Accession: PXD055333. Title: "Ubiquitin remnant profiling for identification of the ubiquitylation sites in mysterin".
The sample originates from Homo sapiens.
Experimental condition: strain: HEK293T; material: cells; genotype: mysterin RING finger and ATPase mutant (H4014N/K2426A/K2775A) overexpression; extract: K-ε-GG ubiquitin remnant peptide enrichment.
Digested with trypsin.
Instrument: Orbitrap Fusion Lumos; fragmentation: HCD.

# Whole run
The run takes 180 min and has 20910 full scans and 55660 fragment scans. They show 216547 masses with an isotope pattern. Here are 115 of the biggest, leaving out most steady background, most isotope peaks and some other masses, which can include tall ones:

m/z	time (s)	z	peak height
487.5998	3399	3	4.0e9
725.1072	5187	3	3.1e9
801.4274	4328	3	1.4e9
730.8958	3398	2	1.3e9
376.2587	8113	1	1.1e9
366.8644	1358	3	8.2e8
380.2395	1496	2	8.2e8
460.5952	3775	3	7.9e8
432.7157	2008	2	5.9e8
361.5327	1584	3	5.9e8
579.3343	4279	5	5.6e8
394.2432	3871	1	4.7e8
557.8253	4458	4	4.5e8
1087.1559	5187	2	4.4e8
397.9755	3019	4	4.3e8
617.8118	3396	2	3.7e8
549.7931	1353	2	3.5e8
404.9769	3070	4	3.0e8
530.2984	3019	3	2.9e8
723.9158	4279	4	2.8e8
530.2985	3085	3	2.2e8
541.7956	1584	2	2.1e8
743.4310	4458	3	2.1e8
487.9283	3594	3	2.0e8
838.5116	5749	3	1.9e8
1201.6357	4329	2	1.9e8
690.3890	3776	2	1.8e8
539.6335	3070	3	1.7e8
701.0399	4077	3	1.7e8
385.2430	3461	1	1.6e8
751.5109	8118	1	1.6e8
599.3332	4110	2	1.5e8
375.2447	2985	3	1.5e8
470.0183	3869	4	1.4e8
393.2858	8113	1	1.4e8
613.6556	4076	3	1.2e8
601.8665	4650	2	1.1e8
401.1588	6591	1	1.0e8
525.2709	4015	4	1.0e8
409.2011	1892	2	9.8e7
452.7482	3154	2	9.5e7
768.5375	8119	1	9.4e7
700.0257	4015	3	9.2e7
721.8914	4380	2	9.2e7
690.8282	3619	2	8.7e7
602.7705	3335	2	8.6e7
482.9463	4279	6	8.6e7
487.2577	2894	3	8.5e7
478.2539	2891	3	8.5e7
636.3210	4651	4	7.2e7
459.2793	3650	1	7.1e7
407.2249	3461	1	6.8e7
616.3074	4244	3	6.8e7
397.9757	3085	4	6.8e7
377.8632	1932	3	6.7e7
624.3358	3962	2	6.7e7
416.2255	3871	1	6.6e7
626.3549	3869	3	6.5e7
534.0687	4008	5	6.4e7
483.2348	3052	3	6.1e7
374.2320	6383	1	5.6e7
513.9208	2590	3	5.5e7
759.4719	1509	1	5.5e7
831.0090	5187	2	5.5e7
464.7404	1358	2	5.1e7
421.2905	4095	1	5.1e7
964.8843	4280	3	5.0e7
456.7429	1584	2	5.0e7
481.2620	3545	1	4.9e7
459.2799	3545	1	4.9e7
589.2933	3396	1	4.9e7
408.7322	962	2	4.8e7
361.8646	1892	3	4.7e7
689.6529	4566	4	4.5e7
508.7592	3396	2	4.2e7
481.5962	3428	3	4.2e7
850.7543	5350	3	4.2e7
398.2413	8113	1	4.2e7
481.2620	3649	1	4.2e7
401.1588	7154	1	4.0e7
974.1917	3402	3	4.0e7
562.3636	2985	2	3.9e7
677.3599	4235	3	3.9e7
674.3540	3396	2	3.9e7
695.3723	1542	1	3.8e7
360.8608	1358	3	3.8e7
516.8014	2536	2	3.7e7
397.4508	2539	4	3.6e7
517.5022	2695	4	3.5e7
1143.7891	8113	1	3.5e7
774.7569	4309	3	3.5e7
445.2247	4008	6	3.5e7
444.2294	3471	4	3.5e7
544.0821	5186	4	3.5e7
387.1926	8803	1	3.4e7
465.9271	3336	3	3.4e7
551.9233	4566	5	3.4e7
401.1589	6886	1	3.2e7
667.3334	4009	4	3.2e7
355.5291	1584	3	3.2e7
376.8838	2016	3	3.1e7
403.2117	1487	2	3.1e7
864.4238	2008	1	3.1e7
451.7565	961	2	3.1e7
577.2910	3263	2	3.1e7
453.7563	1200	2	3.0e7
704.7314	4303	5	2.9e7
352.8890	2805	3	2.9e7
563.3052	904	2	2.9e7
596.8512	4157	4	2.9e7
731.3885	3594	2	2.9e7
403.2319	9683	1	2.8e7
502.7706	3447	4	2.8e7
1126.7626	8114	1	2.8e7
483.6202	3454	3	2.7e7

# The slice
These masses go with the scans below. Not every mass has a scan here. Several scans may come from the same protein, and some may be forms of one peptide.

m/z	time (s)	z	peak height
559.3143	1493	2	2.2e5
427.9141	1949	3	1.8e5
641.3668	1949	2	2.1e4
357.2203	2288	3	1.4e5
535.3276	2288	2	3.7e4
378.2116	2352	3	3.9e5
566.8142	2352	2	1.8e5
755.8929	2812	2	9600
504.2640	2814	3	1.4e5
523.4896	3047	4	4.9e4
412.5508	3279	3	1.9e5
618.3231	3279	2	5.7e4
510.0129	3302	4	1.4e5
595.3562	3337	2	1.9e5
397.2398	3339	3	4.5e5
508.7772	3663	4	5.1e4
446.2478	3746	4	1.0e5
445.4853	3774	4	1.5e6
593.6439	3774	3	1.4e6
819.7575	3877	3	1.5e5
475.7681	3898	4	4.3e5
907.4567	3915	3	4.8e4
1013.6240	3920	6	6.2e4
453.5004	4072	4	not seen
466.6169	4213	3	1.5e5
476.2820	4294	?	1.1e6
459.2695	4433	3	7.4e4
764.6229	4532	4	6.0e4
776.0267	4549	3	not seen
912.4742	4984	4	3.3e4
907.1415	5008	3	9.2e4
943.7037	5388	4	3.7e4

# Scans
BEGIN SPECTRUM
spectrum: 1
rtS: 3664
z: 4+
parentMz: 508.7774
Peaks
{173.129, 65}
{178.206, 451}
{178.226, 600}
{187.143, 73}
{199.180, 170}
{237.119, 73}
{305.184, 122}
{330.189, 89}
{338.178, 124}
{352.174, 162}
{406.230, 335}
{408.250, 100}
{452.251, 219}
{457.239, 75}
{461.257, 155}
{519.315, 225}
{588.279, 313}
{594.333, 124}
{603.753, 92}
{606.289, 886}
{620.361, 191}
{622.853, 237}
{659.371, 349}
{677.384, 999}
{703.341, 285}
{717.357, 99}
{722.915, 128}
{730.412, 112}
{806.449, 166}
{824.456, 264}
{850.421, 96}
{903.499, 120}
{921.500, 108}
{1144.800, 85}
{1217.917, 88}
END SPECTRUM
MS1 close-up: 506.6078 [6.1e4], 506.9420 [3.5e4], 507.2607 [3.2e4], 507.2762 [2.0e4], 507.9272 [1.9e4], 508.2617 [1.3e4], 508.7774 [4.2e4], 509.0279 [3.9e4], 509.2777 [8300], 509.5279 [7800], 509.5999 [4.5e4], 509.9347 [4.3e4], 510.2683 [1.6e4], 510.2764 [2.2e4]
ID: SQGMALSLGDK(+114.04)INLSQKK (very low); SQGMALSLGDKINLSQK(+114.04)K (very low); SQGMALSLGDKINLSQKK(+114.04) (very low)
Localization is not certain.
From: Coatomer subunit beta (COPB1, P53618), if the peptide is right
Ion assignments, assuming the first: b6 588.279, y9(2+) 594.333, y10(2+) 622.853, y12(2+) 722.915, y14-NH3(2+) 806.449

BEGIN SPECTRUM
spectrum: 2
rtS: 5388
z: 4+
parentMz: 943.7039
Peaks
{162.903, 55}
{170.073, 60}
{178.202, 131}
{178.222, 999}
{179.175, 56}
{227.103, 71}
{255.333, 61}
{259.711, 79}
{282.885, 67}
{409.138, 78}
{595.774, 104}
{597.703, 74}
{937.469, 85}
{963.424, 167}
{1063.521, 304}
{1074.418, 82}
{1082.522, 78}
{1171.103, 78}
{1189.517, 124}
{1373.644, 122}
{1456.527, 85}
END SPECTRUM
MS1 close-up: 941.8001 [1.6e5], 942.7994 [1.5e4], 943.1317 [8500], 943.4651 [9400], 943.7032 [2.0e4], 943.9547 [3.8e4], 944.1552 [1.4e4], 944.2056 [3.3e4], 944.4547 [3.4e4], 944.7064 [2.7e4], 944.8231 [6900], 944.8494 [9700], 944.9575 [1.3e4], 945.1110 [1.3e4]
ID: YLYHGNTNPELAFESAK(+114.04)ILC(+57.02)C(+57.02)ISC(+57.02)NSNIQIK (low)
From: Nuclear pore complex protein Nup205 (NUP205, Q92621), if the peptide is right
Ion assignments: b8 963.424, y9 1063.521, b10 1189.517, b12 1373.644

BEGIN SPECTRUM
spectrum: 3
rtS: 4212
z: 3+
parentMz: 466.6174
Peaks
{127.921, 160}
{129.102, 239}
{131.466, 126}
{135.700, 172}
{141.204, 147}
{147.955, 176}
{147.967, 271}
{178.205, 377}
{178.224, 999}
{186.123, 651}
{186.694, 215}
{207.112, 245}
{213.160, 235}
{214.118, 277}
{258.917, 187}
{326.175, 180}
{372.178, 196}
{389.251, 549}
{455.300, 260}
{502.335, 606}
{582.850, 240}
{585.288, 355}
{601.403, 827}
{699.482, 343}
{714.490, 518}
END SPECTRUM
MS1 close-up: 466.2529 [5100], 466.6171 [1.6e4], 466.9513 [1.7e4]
ID: NVEELVIVLK(+114.04)K (fairly high)
From: Coatomer subunit beta (COPB1, P53618)
Ion assignments: y1-H2O 129.102, a2 186.123, LV internal 213.160, b2 214.118, EEL internal 372.178, y2 389.251, VLK(+114.04) internal 455.300, y3 502.335, b5 585.288, y4 601.403, y5 714.490

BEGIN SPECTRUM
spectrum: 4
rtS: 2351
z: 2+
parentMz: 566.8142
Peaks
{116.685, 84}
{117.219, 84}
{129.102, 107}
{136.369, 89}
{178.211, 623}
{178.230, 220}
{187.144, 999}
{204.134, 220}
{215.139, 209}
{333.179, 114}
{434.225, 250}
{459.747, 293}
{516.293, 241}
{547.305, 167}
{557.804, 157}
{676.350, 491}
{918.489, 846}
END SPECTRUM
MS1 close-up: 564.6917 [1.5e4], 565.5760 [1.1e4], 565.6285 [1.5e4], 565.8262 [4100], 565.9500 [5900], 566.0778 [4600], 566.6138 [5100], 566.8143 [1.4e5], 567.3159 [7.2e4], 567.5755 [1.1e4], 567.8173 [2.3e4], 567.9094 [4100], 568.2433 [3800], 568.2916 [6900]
ID: TLK(+114.04)EITEGK (high)
From: Uridine-cytidine kinase 2 (UCK2, Q9BZX2)
Ion assignments: y1-H2O 129.102, a2 187.144, y2 204.134, b2 215.139, y3 333.179, y4 434.225, y7(2+) 459.747, y8(2+) 516.293, y5 547.305, precursor-H2O(2+) 557.804, y6 676.350, y7 918.489

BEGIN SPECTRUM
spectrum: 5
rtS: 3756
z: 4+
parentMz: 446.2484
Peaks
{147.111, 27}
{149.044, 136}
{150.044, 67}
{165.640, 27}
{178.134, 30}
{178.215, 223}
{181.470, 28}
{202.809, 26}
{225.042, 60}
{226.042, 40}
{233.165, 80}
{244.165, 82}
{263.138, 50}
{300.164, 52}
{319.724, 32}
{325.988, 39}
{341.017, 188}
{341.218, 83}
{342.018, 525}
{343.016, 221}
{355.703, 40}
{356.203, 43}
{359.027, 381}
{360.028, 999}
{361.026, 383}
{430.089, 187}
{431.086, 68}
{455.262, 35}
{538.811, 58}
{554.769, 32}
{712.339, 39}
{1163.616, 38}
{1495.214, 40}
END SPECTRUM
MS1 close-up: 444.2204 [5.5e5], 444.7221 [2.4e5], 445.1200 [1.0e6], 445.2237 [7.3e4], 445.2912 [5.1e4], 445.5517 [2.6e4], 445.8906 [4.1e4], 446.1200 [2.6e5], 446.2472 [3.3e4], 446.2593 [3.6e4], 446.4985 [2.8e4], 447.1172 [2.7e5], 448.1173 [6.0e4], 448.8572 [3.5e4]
ID: HK(+114.04)PDFISLFKNPPK (very low); HKPDFISLFK(+114.04)NPPK (very low)
Localization is not certain.
From: Nuclear pore complex protein Nup205 (NUP205, Q92621), if the peptide is right
Ion assignments, assuming the first: y1 147.111, y2 244.165, y3 341.218, y4 455.262

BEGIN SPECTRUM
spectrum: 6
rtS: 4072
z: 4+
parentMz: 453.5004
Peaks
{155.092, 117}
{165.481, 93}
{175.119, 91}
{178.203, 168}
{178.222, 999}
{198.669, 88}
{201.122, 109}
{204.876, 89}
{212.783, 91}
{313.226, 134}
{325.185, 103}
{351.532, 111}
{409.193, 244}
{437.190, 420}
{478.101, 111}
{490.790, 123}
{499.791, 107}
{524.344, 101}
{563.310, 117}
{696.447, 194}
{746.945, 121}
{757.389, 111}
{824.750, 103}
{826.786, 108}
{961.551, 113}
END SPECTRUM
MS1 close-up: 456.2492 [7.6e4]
ID: not identified

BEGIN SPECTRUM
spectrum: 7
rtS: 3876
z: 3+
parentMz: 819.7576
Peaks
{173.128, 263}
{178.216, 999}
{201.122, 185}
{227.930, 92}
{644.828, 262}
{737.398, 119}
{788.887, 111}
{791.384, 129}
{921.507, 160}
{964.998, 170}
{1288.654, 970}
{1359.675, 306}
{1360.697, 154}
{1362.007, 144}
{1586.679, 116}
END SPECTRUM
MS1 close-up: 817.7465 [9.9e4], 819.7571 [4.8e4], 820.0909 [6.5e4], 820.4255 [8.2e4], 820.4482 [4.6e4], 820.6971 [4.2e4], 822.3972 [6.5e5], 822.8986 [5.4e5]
ID: TVQSNSPISALAPTGK(+114.04)EEGLSTR (low)
From: Vesicle-associated membrane protein-associated protein B/C (VAPB, O95292), if the peptide is right
Ion assignments: a2 173.128, b2 201.122, y11(2+) 644.828, y7 791.384, y11 1288.654, y12 1359.675

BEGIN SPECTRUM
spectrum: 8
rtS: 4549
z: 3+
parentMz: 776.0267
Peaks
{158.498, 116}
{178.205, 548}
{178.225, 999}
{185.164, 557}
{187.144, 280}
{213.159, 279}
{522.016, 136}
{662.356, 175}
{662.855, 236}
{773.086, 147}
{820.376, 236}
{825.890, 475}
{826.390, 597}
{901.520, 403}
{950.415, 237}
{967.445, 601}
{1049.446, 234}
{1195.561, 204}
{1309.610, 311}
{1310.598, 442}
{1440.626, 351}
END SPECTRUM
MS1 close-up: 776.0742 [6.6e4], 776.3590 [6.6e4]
ID: VLSEC(+57.02)SPLMNDIFNK(+114.04)EC(+57.02)R (fairly high)
From: Coatomer subunit beta (COPB1, P53618)
Ion assignments: a2 185.164, b2 213.159, y5 820.376, y12(2+) 825.890, y12(2+) 13C 826.390, y6-NH3 950.415, y6 967.445, y8 1195.561, y9 1309.610, y10 1440.626

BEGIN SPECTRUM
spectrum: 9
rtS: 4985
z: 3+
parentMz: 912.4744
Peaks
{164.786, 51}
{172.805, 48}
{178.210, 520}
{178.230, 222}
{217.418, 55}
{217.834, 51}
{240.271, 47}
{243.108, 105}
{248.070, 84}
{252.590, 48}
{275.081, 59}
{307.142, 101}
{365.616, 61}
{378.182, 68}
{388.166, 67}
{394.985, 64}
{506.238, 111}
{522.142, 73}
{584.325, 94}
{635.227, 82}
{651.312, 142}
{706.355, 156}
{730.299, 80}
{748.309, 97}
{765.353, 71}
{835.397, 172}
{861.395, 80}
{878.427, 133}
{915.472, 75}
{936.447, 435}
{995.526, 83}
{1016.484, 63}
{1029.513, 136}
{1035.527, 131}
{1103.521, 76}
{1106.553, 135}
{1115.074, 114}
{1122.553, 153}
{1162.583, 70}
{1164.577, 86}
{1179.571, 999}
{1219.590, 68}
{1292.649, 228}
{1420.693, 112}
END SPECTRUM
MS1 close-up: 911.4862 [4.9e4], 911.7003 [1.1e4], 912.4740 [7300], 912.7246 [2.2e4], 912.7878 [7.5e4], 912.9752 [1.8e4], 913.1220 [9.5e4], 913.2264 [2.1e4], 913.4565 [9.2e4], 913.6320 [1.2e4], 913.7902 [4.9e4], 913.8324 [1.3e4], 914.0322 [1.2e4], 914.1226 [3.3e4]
ID: KAC(+57.02)N(+0.98)C(+57.02)LLLKVNQIGSVTESIQAC(+57.02)K (medium); KAC(+57.02)NC(+57.02)LLLKVNQIGSVTESIQAC(+57.02)K at M+1 (very low)
The extra dalton could be deamidation or an isotope peak.
From: Beta-enolase (ENO3, P13929)
Ion assignments, assuming the first: NQ internal 243.108, y2 307.142, y3 378.182, y4 506.238, b5 635.227, y6 706.355, b6-H2O 730.299, b6 748.309, y7 835.397, b7 861.395, y8 936.447, y9 1035.527, y10 1122.553, y11 1179.571, y12 1292.649, y13 1420.693

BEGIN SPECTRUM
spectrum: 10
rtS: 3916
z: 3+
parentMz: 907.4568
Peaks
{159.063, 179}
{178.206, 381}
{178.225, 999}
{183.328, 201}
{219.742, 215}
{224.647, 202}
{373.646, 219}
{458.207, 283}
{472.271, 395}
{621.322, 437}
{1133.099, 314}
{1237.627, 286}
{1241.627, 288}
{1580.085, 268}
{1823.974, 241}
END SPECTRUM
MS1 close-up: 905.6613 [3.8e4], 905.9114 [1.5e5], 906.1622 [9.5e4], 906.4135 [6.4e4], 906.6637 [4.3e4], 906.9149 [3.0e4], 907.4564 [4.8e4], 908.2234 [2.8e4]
ID: SPIC(+57.02)PALSGK(+114.04)GAPEPGTQDASIPVEK (low)
From: NAD-dependent protein deacylase sirtuin-5, mitochondrial (SIRT5, Q9NXA8), if the peptide is right
Ion assignments: b4 458.207, y4 472.271, y12(2+) 621.322, y12 1241.627

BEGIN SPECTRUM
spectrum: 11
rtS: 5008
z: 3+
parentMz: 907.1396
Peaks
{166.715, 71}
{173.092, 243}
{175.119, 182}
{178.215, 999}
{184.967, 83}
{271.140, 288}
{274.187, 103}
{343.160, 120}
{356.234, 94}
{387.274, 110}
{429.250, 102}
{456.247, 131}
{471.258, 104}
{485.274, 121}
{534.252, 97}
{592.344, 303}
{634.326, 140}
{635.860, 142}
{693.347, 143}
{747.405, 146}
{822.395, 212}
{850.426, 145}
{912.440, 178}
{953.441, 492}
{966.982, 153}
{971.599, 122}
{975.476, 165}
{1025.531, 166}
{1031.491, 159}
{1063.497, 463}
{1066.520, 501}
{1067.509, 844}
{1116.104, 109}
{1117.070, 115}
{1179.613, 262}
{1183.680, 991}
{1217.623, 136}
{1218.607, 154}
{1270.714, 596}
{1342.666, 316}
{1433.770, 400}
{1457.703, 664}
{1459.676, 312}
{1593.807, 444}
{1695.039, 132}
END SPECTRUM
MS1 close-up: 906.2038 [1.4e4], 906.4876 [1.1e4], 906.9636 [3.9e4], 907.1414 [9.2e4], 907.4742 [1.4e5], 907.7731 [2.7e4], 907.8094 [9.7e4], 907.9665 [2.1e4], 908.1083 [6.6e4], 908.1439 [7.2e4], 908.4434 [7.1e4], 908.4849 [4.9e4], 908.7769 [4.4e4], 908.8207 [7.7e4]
ID: TAIGNTLVQDIC(+57.02)YSPDTQK(+114.04)LLVR (high)
From: Phenazine biosynthesis-like domain-containing protein (PBLD, P30039)
Ion assignments: b2 173.092, y1 175.119, y2 274.187, VQD internal 343.160, y3 387.274, LVQD internal 456.247, y9(2+) 592.344, y10(2+) 635.860, y15-NH3(2+) 966.982, y7 971.599, y9 1183.680, y20(2+) 1217.623, y10 1270.714, y11 1433.770, y12 1593.807

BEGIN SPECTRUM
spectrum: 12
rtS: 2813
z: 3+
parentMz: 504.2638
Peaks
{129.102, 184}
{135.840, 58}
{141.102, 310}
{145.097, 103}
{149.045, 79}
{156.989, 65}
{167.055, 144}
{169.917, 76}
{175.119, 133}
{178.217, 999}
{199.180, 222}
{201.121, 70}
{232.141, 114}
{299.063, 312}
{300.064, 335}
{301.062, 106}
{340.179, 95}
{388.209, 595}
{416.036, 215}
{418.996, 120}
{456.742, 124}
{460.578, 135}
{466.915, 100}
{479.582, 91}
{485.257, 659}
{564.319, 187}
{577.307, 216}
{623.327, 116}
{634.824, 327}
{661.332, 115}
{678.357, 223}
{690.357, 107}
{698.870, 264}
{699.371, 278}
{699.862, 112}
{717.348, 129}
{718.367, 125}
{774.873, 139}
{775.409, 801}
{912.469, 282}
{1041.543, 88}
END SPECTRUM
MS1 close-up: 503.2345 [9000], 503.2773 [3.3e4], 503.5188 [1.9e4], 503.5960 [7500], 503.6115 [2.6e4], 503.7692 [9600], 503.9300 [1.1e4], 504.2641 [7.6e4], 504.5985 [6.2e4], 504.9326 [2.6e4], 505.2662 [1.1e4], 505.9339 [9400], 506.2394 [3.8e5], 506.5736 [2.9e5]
ID: K(+114.04)DLQHPNEFIR (high)
From: Coatomer subunit beta (COPB1, P53618)
Ion assignments: y1 175.119, y6(2+) 388.209, y7(2+) 456.742, y4 564.319, y9(2+) 577.307, y10(2+) 634.824, y5-NH3 661.332, y5 678.357, b5-H2O 718.367, y6 775.409, y7 912.469

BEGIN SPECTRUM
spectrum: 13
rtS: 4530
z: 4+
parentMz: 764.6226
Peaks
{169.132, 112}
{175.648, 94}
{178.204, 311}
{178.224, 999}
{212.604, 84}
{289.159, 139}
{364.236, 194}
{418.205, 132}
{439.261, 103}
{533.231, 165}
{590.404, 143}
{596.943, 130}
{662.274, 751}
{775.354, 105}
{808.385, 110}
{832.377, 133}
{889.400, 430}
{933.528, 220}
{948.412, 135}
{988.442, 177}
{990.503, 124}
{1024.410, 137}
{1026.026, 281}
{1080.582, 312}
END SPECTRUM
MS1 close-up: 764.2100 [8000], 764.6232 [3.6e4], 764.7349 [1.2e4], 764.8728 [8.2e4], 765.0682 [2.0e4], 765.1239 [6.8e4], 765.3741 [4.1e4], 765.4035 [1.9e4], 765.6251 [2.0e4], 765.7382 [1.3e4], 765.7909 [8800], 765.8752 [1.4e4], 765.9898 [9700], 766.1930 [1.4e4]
ID: LLHLLLDDM(+15.99)PVK(+114.04)PYSDGEGGIEDENR (fairly high)
From: Nuclear pore complex protein Nup205 (NUP205, Q92621)
Ion assignments: y2 289.159, b3 364.236, y3 418.205, y4 533.231, b5 590.404, y5 662.274, y6 775.354, y7 832.377, y8 889.400, b8 933.528, y17(2+) 988.442, b9 1080.582

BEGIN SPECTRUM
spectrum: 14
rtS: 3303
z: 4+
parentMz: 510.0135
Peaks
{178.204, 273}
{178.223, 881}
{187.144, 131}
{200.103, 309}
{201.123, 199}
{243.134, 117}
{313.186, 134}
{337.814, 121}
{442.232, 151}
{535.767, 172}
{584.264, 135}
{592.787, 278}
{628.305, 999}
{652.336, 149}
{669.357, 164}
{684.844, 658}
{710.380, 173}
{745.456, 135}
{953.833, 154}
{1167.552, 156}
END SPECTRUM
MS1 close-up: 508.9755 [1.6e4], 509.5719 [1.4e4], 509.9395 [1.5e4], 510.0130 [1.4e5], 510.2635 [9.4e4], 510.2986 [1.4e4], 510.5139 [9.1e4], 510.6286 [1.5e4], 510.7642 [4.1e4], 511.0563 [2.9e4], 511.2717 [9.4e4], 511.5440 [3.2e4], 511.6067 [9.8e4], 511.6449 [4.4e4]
ID: AQIEQVIANC(+57.02)EHK(+114.04)NLR (fairly high)
From: Nuclear pore complex protein Nup205 (NUP205, Q92621)
Ion assignments: b2 200.103, IE internal 243.134, b3 313.186, b4 442.232, y7(2+) 535.767, y8-NH3(2+) 584.264, y8(2+) 592.787, y9(2+) 628.305, b6-NH3 652.336, b6 669.357, y10(2+) 684.844, y8-NH3 1167.552

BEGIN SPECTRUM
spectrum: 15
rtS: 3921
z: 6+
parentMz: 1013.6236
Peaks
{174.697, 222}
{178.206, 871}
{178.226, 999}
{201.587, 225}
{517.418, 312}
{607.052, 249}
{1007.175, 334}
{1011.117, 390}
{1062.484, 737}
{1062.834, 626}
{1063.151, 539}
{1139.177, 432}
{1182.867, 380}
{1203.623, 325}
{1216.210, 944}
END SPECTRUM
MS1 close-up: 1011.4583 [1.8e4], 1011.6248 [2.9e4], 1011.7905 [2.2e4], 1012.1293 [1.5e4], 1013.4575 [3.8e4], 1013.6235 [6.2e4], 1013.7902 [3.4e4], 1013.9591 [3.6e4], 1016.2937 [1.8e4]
ID: unidentified

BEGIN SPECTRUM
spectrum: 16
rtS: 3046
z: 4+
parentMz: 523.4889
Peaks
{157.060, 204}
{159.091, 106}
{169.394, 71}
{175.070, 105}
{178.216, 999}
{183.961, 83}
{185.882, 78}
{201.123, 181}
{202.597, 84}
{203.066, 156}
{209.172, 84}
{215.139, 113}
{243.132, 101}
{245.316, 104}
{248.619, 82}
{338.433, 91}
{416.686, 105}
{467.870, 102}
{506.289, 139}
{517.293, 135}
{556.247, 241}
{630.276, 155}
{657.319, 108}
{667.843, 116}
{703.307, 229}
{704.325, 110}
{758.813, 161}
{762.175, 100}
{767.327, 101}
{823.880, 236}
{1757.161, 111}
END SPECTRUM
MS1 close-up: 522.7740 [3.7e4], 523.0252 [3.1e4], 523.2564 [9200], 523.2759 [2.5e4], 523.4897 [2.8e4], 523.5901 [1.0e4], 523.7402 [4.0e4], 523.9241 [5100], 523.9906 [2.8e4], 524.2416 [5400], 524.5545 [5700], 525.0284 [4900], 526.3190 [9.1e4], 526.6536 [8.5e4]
ID: SDLELQFK(+114.04)C(+57.02)YHHEDR (fairly high)
From: Zinc finger MIZ domain-containing protein 1 (ZMIZ1, Q9ULJ6)
Ion assignments: a2 175.070, b2 203.066, y4 556.247, y9(2+) 703.307, y10-NH3(2+) 758.813, y10(2+) 767.327, y11(2+) 823.880

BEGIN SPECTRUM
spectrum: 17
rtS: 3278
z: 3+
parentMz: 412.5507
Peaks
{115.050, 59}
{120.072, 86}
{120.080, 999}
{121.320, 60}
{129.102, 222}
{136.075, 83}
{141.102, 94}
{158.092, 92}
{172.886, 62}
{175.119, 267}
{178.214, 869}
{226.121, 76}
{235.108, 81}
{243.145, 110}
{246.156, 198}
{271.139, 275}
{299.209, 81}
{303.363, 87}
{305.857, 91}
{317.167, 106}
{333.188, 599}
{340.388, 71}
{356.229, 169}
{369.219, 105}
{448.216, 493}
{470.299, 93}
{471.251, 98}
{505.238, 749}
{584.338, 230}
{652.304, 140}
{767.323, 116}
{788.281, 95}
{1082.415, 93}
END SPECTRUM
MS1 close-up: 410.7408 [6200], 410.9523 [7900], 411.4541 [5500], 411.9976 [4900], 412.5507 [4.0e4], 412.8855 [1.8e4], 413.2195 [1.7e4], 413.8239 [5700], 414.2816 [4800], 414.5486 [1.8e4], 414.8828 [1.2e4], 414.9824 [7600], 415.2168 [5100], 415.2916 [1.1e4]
ID: LK(+114.04)IDFGDSAR (high)
From: Guanine nucleotide-binding protein G(i) subunit alpha-1 (GNAI1, P63096)
Ion assignments: immonium F 120.080, y1-NH3 158.092, y1 175.119, y2 246.156, y3 333.188, b2 356.229, y4 448.216, y5 505.238, b4 584.338, y6 652.304

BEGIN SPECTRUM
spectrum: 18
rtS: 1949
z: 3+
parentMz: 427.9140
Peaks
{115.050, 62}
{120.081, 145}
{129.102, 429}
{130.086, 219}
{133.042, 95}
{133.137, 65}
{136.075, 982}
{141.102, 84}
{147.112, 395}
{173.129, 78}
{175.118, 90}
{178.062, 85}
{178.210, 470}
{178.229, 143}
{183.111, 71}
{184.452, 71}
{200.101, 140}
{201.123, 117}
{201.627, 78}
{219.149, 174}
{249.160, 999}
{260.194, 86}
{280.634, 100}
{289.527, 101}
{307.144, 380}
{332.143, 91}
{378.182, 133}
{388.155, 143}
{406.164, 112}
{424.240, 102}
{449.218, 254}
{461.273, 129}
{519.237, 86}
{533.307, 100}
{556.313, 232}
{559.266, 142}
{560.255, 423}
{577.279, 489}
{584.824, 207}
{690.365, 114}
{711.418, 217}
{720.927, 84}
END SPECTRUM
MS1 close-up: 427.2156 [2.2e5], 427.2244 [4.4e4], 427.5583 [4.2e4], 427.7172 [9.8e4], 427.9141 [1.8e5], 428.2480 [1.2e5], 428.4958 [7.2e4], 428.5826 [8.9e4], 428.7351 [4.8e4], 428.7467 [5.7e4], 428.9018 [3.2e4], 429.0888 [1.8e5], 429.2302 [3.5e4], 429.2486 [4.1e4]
ID: ISQK(+114.04)HINSIK (high)
From: Synaptosomal-associated protein 29 (SNAP29, O95721)
Ion assignments: y1-H2O 129.102, y1-NH3 130.086, y1 147.112, a2 173.129, b2-H2O 183.111, b2 201.123, y2 260.194, y4 461.273, y9(2+) 584.824, b5-H2O 690.365, y6 711.418

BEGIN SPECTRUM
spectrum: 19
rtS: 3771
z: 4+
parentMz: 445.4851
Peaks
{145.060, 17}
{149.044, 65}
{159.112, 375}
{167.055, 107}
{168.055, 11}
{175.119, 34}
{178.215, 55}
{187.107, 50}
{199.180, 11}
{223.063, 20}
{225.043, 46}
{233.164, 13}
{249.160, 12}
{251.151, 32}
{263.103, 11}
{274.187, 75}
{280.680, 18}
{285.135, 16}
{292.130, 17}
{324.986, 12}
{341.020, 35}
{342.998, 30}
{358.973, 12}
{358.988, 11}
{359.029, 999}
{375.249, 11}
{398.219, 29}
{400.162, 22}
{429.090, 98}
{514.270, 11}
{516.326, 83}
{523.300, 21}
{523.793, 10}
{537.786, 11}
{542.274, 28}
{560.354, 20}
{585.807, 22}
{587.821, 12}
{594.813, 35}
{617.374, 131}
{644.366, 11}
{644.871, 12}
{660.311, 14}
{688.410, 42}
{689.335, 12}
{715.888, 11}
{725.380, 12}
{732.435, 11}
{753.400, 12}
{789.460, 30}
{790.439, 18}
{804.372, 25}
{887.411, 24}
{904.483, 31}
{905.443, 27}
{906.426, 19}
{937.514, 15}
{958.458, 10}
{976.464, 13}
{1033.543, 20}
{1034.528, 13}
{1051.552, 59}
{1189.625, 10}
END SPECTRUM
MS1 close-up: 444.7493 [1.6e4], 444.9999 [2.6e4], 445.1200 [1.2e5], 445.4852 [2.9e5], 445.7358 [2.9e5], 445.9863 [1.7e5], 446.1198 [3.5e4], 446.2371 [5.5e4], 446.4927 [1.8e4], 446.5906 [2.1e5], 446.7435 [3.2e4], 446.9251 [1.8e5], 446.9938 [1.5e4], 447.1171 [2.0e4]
ID: SVSGFLHFDTATK(+114.04)VR (high)
From: Nuclear pore complex protein Nup205 (NUP205, Q92621)
Ion assignments: a2 159.112, y1 175.119, b2 187.107, y2 274.187, SGF internal 292.130, FLH internal 398.219, HFD internal 400.162, y3 516.326, y9-H2O(2+) 585.807, y9(2+) 594.813, y4 617.374, y5 688.410, y11-H2O(2+) 715.888, y12(2+) 753.400, y6 789.460, y7 904.483, y8-H2O 1033.543, y8-NH3 1034.528, y8 1051.552

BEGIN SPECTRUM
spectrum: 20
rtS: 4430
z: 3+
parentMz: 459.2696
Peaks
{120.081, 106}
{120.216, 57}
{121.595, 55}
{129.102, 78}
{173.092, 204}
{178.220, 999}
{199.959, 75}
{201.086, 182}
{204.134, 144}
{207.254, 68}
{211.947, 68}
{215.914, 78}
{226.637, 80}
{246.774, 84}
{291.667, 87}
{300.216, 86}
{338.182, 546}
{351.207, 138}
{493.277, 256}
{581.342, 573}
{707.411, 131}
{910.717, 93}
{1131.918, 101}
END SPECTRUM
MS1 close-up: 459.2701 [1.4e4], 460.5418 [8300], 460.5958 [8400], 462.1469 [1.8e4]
ID: AELLK(+114.04)TLAAFGK (fairly high)
From: Nuclear pore complex protein Nup205 (NUP205, Q92621)
Ion assignments: immonium F 120.081, y1-H2O 129.102, a2 173.092, b2 201.086, y2 204.134, y3 351.207, y5 493.277, y7 707.411

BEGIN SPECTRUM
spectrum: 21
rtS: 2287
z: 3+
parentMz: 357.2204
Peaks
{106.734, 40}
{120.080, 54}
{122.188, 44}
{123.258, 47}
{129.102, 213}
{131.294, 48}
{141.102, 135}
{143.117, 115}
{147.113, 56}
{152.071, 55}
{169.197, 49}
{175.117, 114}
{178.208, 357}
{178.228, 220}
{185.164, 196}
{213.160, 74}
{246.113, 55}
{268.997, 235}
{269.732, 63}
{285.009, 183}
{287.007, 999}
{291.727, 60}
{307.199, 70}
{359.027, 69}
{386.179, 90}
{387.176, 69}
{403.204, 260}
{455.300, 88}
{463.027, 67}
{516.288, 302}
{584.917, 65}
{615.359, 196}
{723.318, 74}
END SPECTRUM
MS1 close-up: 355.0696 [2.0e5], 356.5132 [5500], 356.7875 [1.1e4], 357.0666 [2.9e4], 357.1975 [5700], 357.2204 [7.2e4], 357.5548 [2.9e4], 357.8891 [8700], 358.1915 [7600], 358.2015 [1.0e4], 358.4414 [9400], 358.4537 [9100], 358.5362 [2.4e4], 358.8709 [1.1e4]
ID: LVK(+114.04)VINNR (fairly high)
From: Nuclear pore complex protein Nup205 (NUP205, Q92621)
Ion assignments: y1 175.117, a2 185.164, b2 213.160, y3-NH3 386.179, y3 403.204, b3 455.300, y4 516.288, y5 615.359

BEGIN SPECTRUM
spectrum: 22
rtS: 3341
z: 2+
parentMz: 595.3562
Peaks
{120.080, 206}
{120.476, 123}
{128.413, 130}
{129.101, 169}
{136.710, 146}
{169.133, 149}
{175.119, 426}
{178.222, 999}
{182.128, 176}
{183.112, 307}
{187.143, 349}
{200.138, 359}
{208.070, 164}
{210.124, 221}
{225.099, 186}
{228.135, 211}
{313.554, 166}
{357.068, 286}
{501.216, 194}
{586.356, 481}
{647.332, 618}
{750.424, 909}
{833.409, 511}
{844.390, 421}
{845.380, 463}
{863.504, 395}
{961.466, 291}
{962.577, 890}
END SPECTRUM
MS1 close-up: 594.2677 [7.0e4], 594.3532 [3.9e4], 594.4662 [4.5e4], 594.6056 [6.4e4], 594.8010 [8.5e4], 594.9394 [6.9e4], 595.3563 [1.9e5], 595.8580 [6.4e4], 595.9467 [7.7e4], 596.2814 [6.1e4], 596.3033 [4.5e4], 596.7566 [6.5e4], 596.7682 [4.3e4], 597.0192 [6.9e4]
ID: QVVLSK(+114.04)FVR (high)
From: Nuclear pore complex protein Nup205 (NUP205, Q92621)
Ion assignments: immonium F 120.080, y1 175.119, a2 200.138, b2-H2O 210.124, b2 228.135, y5 750.424, y6 863.504, y7 962.577

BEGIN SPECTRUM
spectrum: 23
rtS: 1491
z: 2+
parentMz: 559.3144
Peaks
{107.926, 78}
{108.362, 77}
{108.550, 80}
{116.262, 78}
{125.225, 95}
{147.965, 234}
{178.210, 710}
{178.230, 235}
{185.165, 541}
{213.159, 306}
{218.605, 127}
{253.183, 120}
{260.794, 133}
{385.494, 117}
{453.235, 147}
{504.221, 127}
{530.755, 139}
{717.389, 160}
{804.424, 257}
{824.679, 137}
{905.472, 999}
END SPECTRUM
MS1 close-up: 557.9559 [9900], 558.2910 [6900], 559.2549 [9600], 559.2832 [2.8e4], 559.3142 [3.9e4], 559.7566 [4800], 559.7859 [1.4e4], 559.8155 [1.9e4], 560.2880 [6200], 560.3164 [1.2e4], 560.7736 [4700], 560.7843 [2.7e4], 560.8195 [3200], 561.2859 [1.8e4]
ID: VLTSEQK(+114.04)AK (low); VLTSEQKAK(+114.04) (very low)
Localization is not certain.
From: Uridine-cytidine kinase 2 (UCK2, Q9BZX2)
Ion assignments, assuming the first: a2 185.165, b2 213.159, y7(2+) 453.235, y5 717.389, y6 804.424, y7 905.472

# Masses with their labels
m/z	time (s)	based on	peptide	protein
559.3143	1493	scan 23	VLTSEQK(+114.04)AK (site uncertain)	UCK2
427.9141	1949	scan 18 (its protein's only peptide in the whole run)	ISQK(+114.04)HINSIK	SNAP29 (rests on one peptide)
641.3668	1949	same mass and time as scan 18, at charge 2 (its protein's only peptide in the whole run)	ISQK(+114.04)HINSIK	SNAP29 (rests on one peptide)
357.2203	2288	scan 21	LVK(+114.04)VINNR	NUP205
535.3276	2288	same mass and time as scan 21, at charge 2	LVK(+114.04)VINNR	NUP205
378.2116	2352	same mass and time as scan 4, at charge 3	TLK(+114.04)EITEGK	UCK2
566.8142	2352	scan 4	TLK(+114.04)EITEGK	UCK2
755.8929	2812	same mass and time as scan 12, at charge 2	K(+114.04)DLQHPNEFIR	COPB1
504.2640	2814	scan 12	K(+114.04)DLQHPNEFIR	COPB1
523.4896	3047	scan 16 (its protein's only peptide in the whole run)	SDLELQFK(+114.04)C(+57.02)YHHEDR	ZMIZ1 (rests on one peptide)
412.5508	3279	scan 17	LK(+114.04)IDFGDSAR	GNAI1
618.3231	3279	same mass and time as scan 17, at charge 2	LK(+114.04)IDFGDSAR	GNAI1
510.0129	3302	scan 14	AQIEQVIANC(+57.02)EHK(+114.04)NLR	NUP205
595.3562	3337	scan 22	QVVLSK(+114.04)FVR	NUP205
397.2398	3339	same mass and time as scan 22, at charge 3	QVVLSK(+114.04)FVR	NUP205
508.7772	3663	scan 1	SQGMALSLGDK(+114.04)INLSQKK (only a guess)	COPB1, if the peptide is right
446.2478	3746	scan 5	HK(+114.04)PDFISLFKNPPK (only a guess)	NUP205, if the peptide is right
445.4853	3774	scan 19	SVSGFLHFDTATK(+114.04)VR	NUP205
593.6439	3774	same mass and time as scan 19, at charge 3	SVSGFLHFDTATK(+114.04)VR	NUP205
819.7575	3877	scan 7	TVQSNSPISALAPTGK(+114.04)EEGLSTR (uncertain)	VAPB, if the peptide is right
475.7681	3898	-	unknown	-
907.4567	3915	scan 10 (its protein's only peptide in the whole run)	SPIC(+57.02)PALSGK(+114.04)GAPEPGTQDASIPVEK (uncertain)	SIRT5, if the peptide is right (rests on one peptide)
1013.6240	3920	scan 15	unknown	-
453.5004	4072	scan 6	unknown	-
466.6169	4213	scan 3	NVEELVIVLK(+114.04)K	COPB1
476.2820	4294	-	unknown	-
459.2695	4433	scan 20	AELLK(+114.04)TLAAFGK	NUP205
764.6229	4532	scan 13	LLHLLLDDM(+15.99)PVK(+114.04)PYSDGEGGIEDENR	NUP205
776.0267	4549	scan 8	VLSEC(+57.02)SPLMNDIFNK(+114.04)EC(+57.02)R	COPB1
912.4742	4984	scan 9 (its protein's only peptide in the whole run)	KAC(+57.02)N(+0.98)C(+57.02)LLLKVNQIGSVTESIQAC(+57.02)K (uncertain)	ENO3 (rests on one peptide)
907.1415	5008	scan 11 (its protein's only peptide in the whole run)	TAIGNTLVQDIC(+57.02)YSPDTQK(+114.04)LLVR	PBLD (rests on one peptide)
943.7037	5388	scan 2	YLYHGNTNPELAFESAK(+114.04)ILC(+57.02)C(+57.02)ISC(+57.02)NSNIQIK (uncertain)	NUP205, if the peptide is right

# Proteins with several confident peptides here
- Scans 3, 8 and 12: 3 peptides of Coatomer subunit beta (COPB1, P53618). These scans cover residues 107-117, 352-362 and 619-636 of its 953 residues. Scan 1 may belong here too.
- Scans 4 and 23: 2 peptides of Uridine-cytidine kinase 2 (UCK2, Q9BZX2). These scans cover residues 67-75 and 97-105 of its 261 residues.
- Scans 13, 14, 19, 20, 21 and 22: 6 peptides of Nuclear pore complex protein Nup205 (NUP205, Q92621). These scans cover residues 491-499, 644-655, 1139-1179, 1207-1222 and 1879-1886 of its 2012 residues. Scans 2 and 5 may belong here too.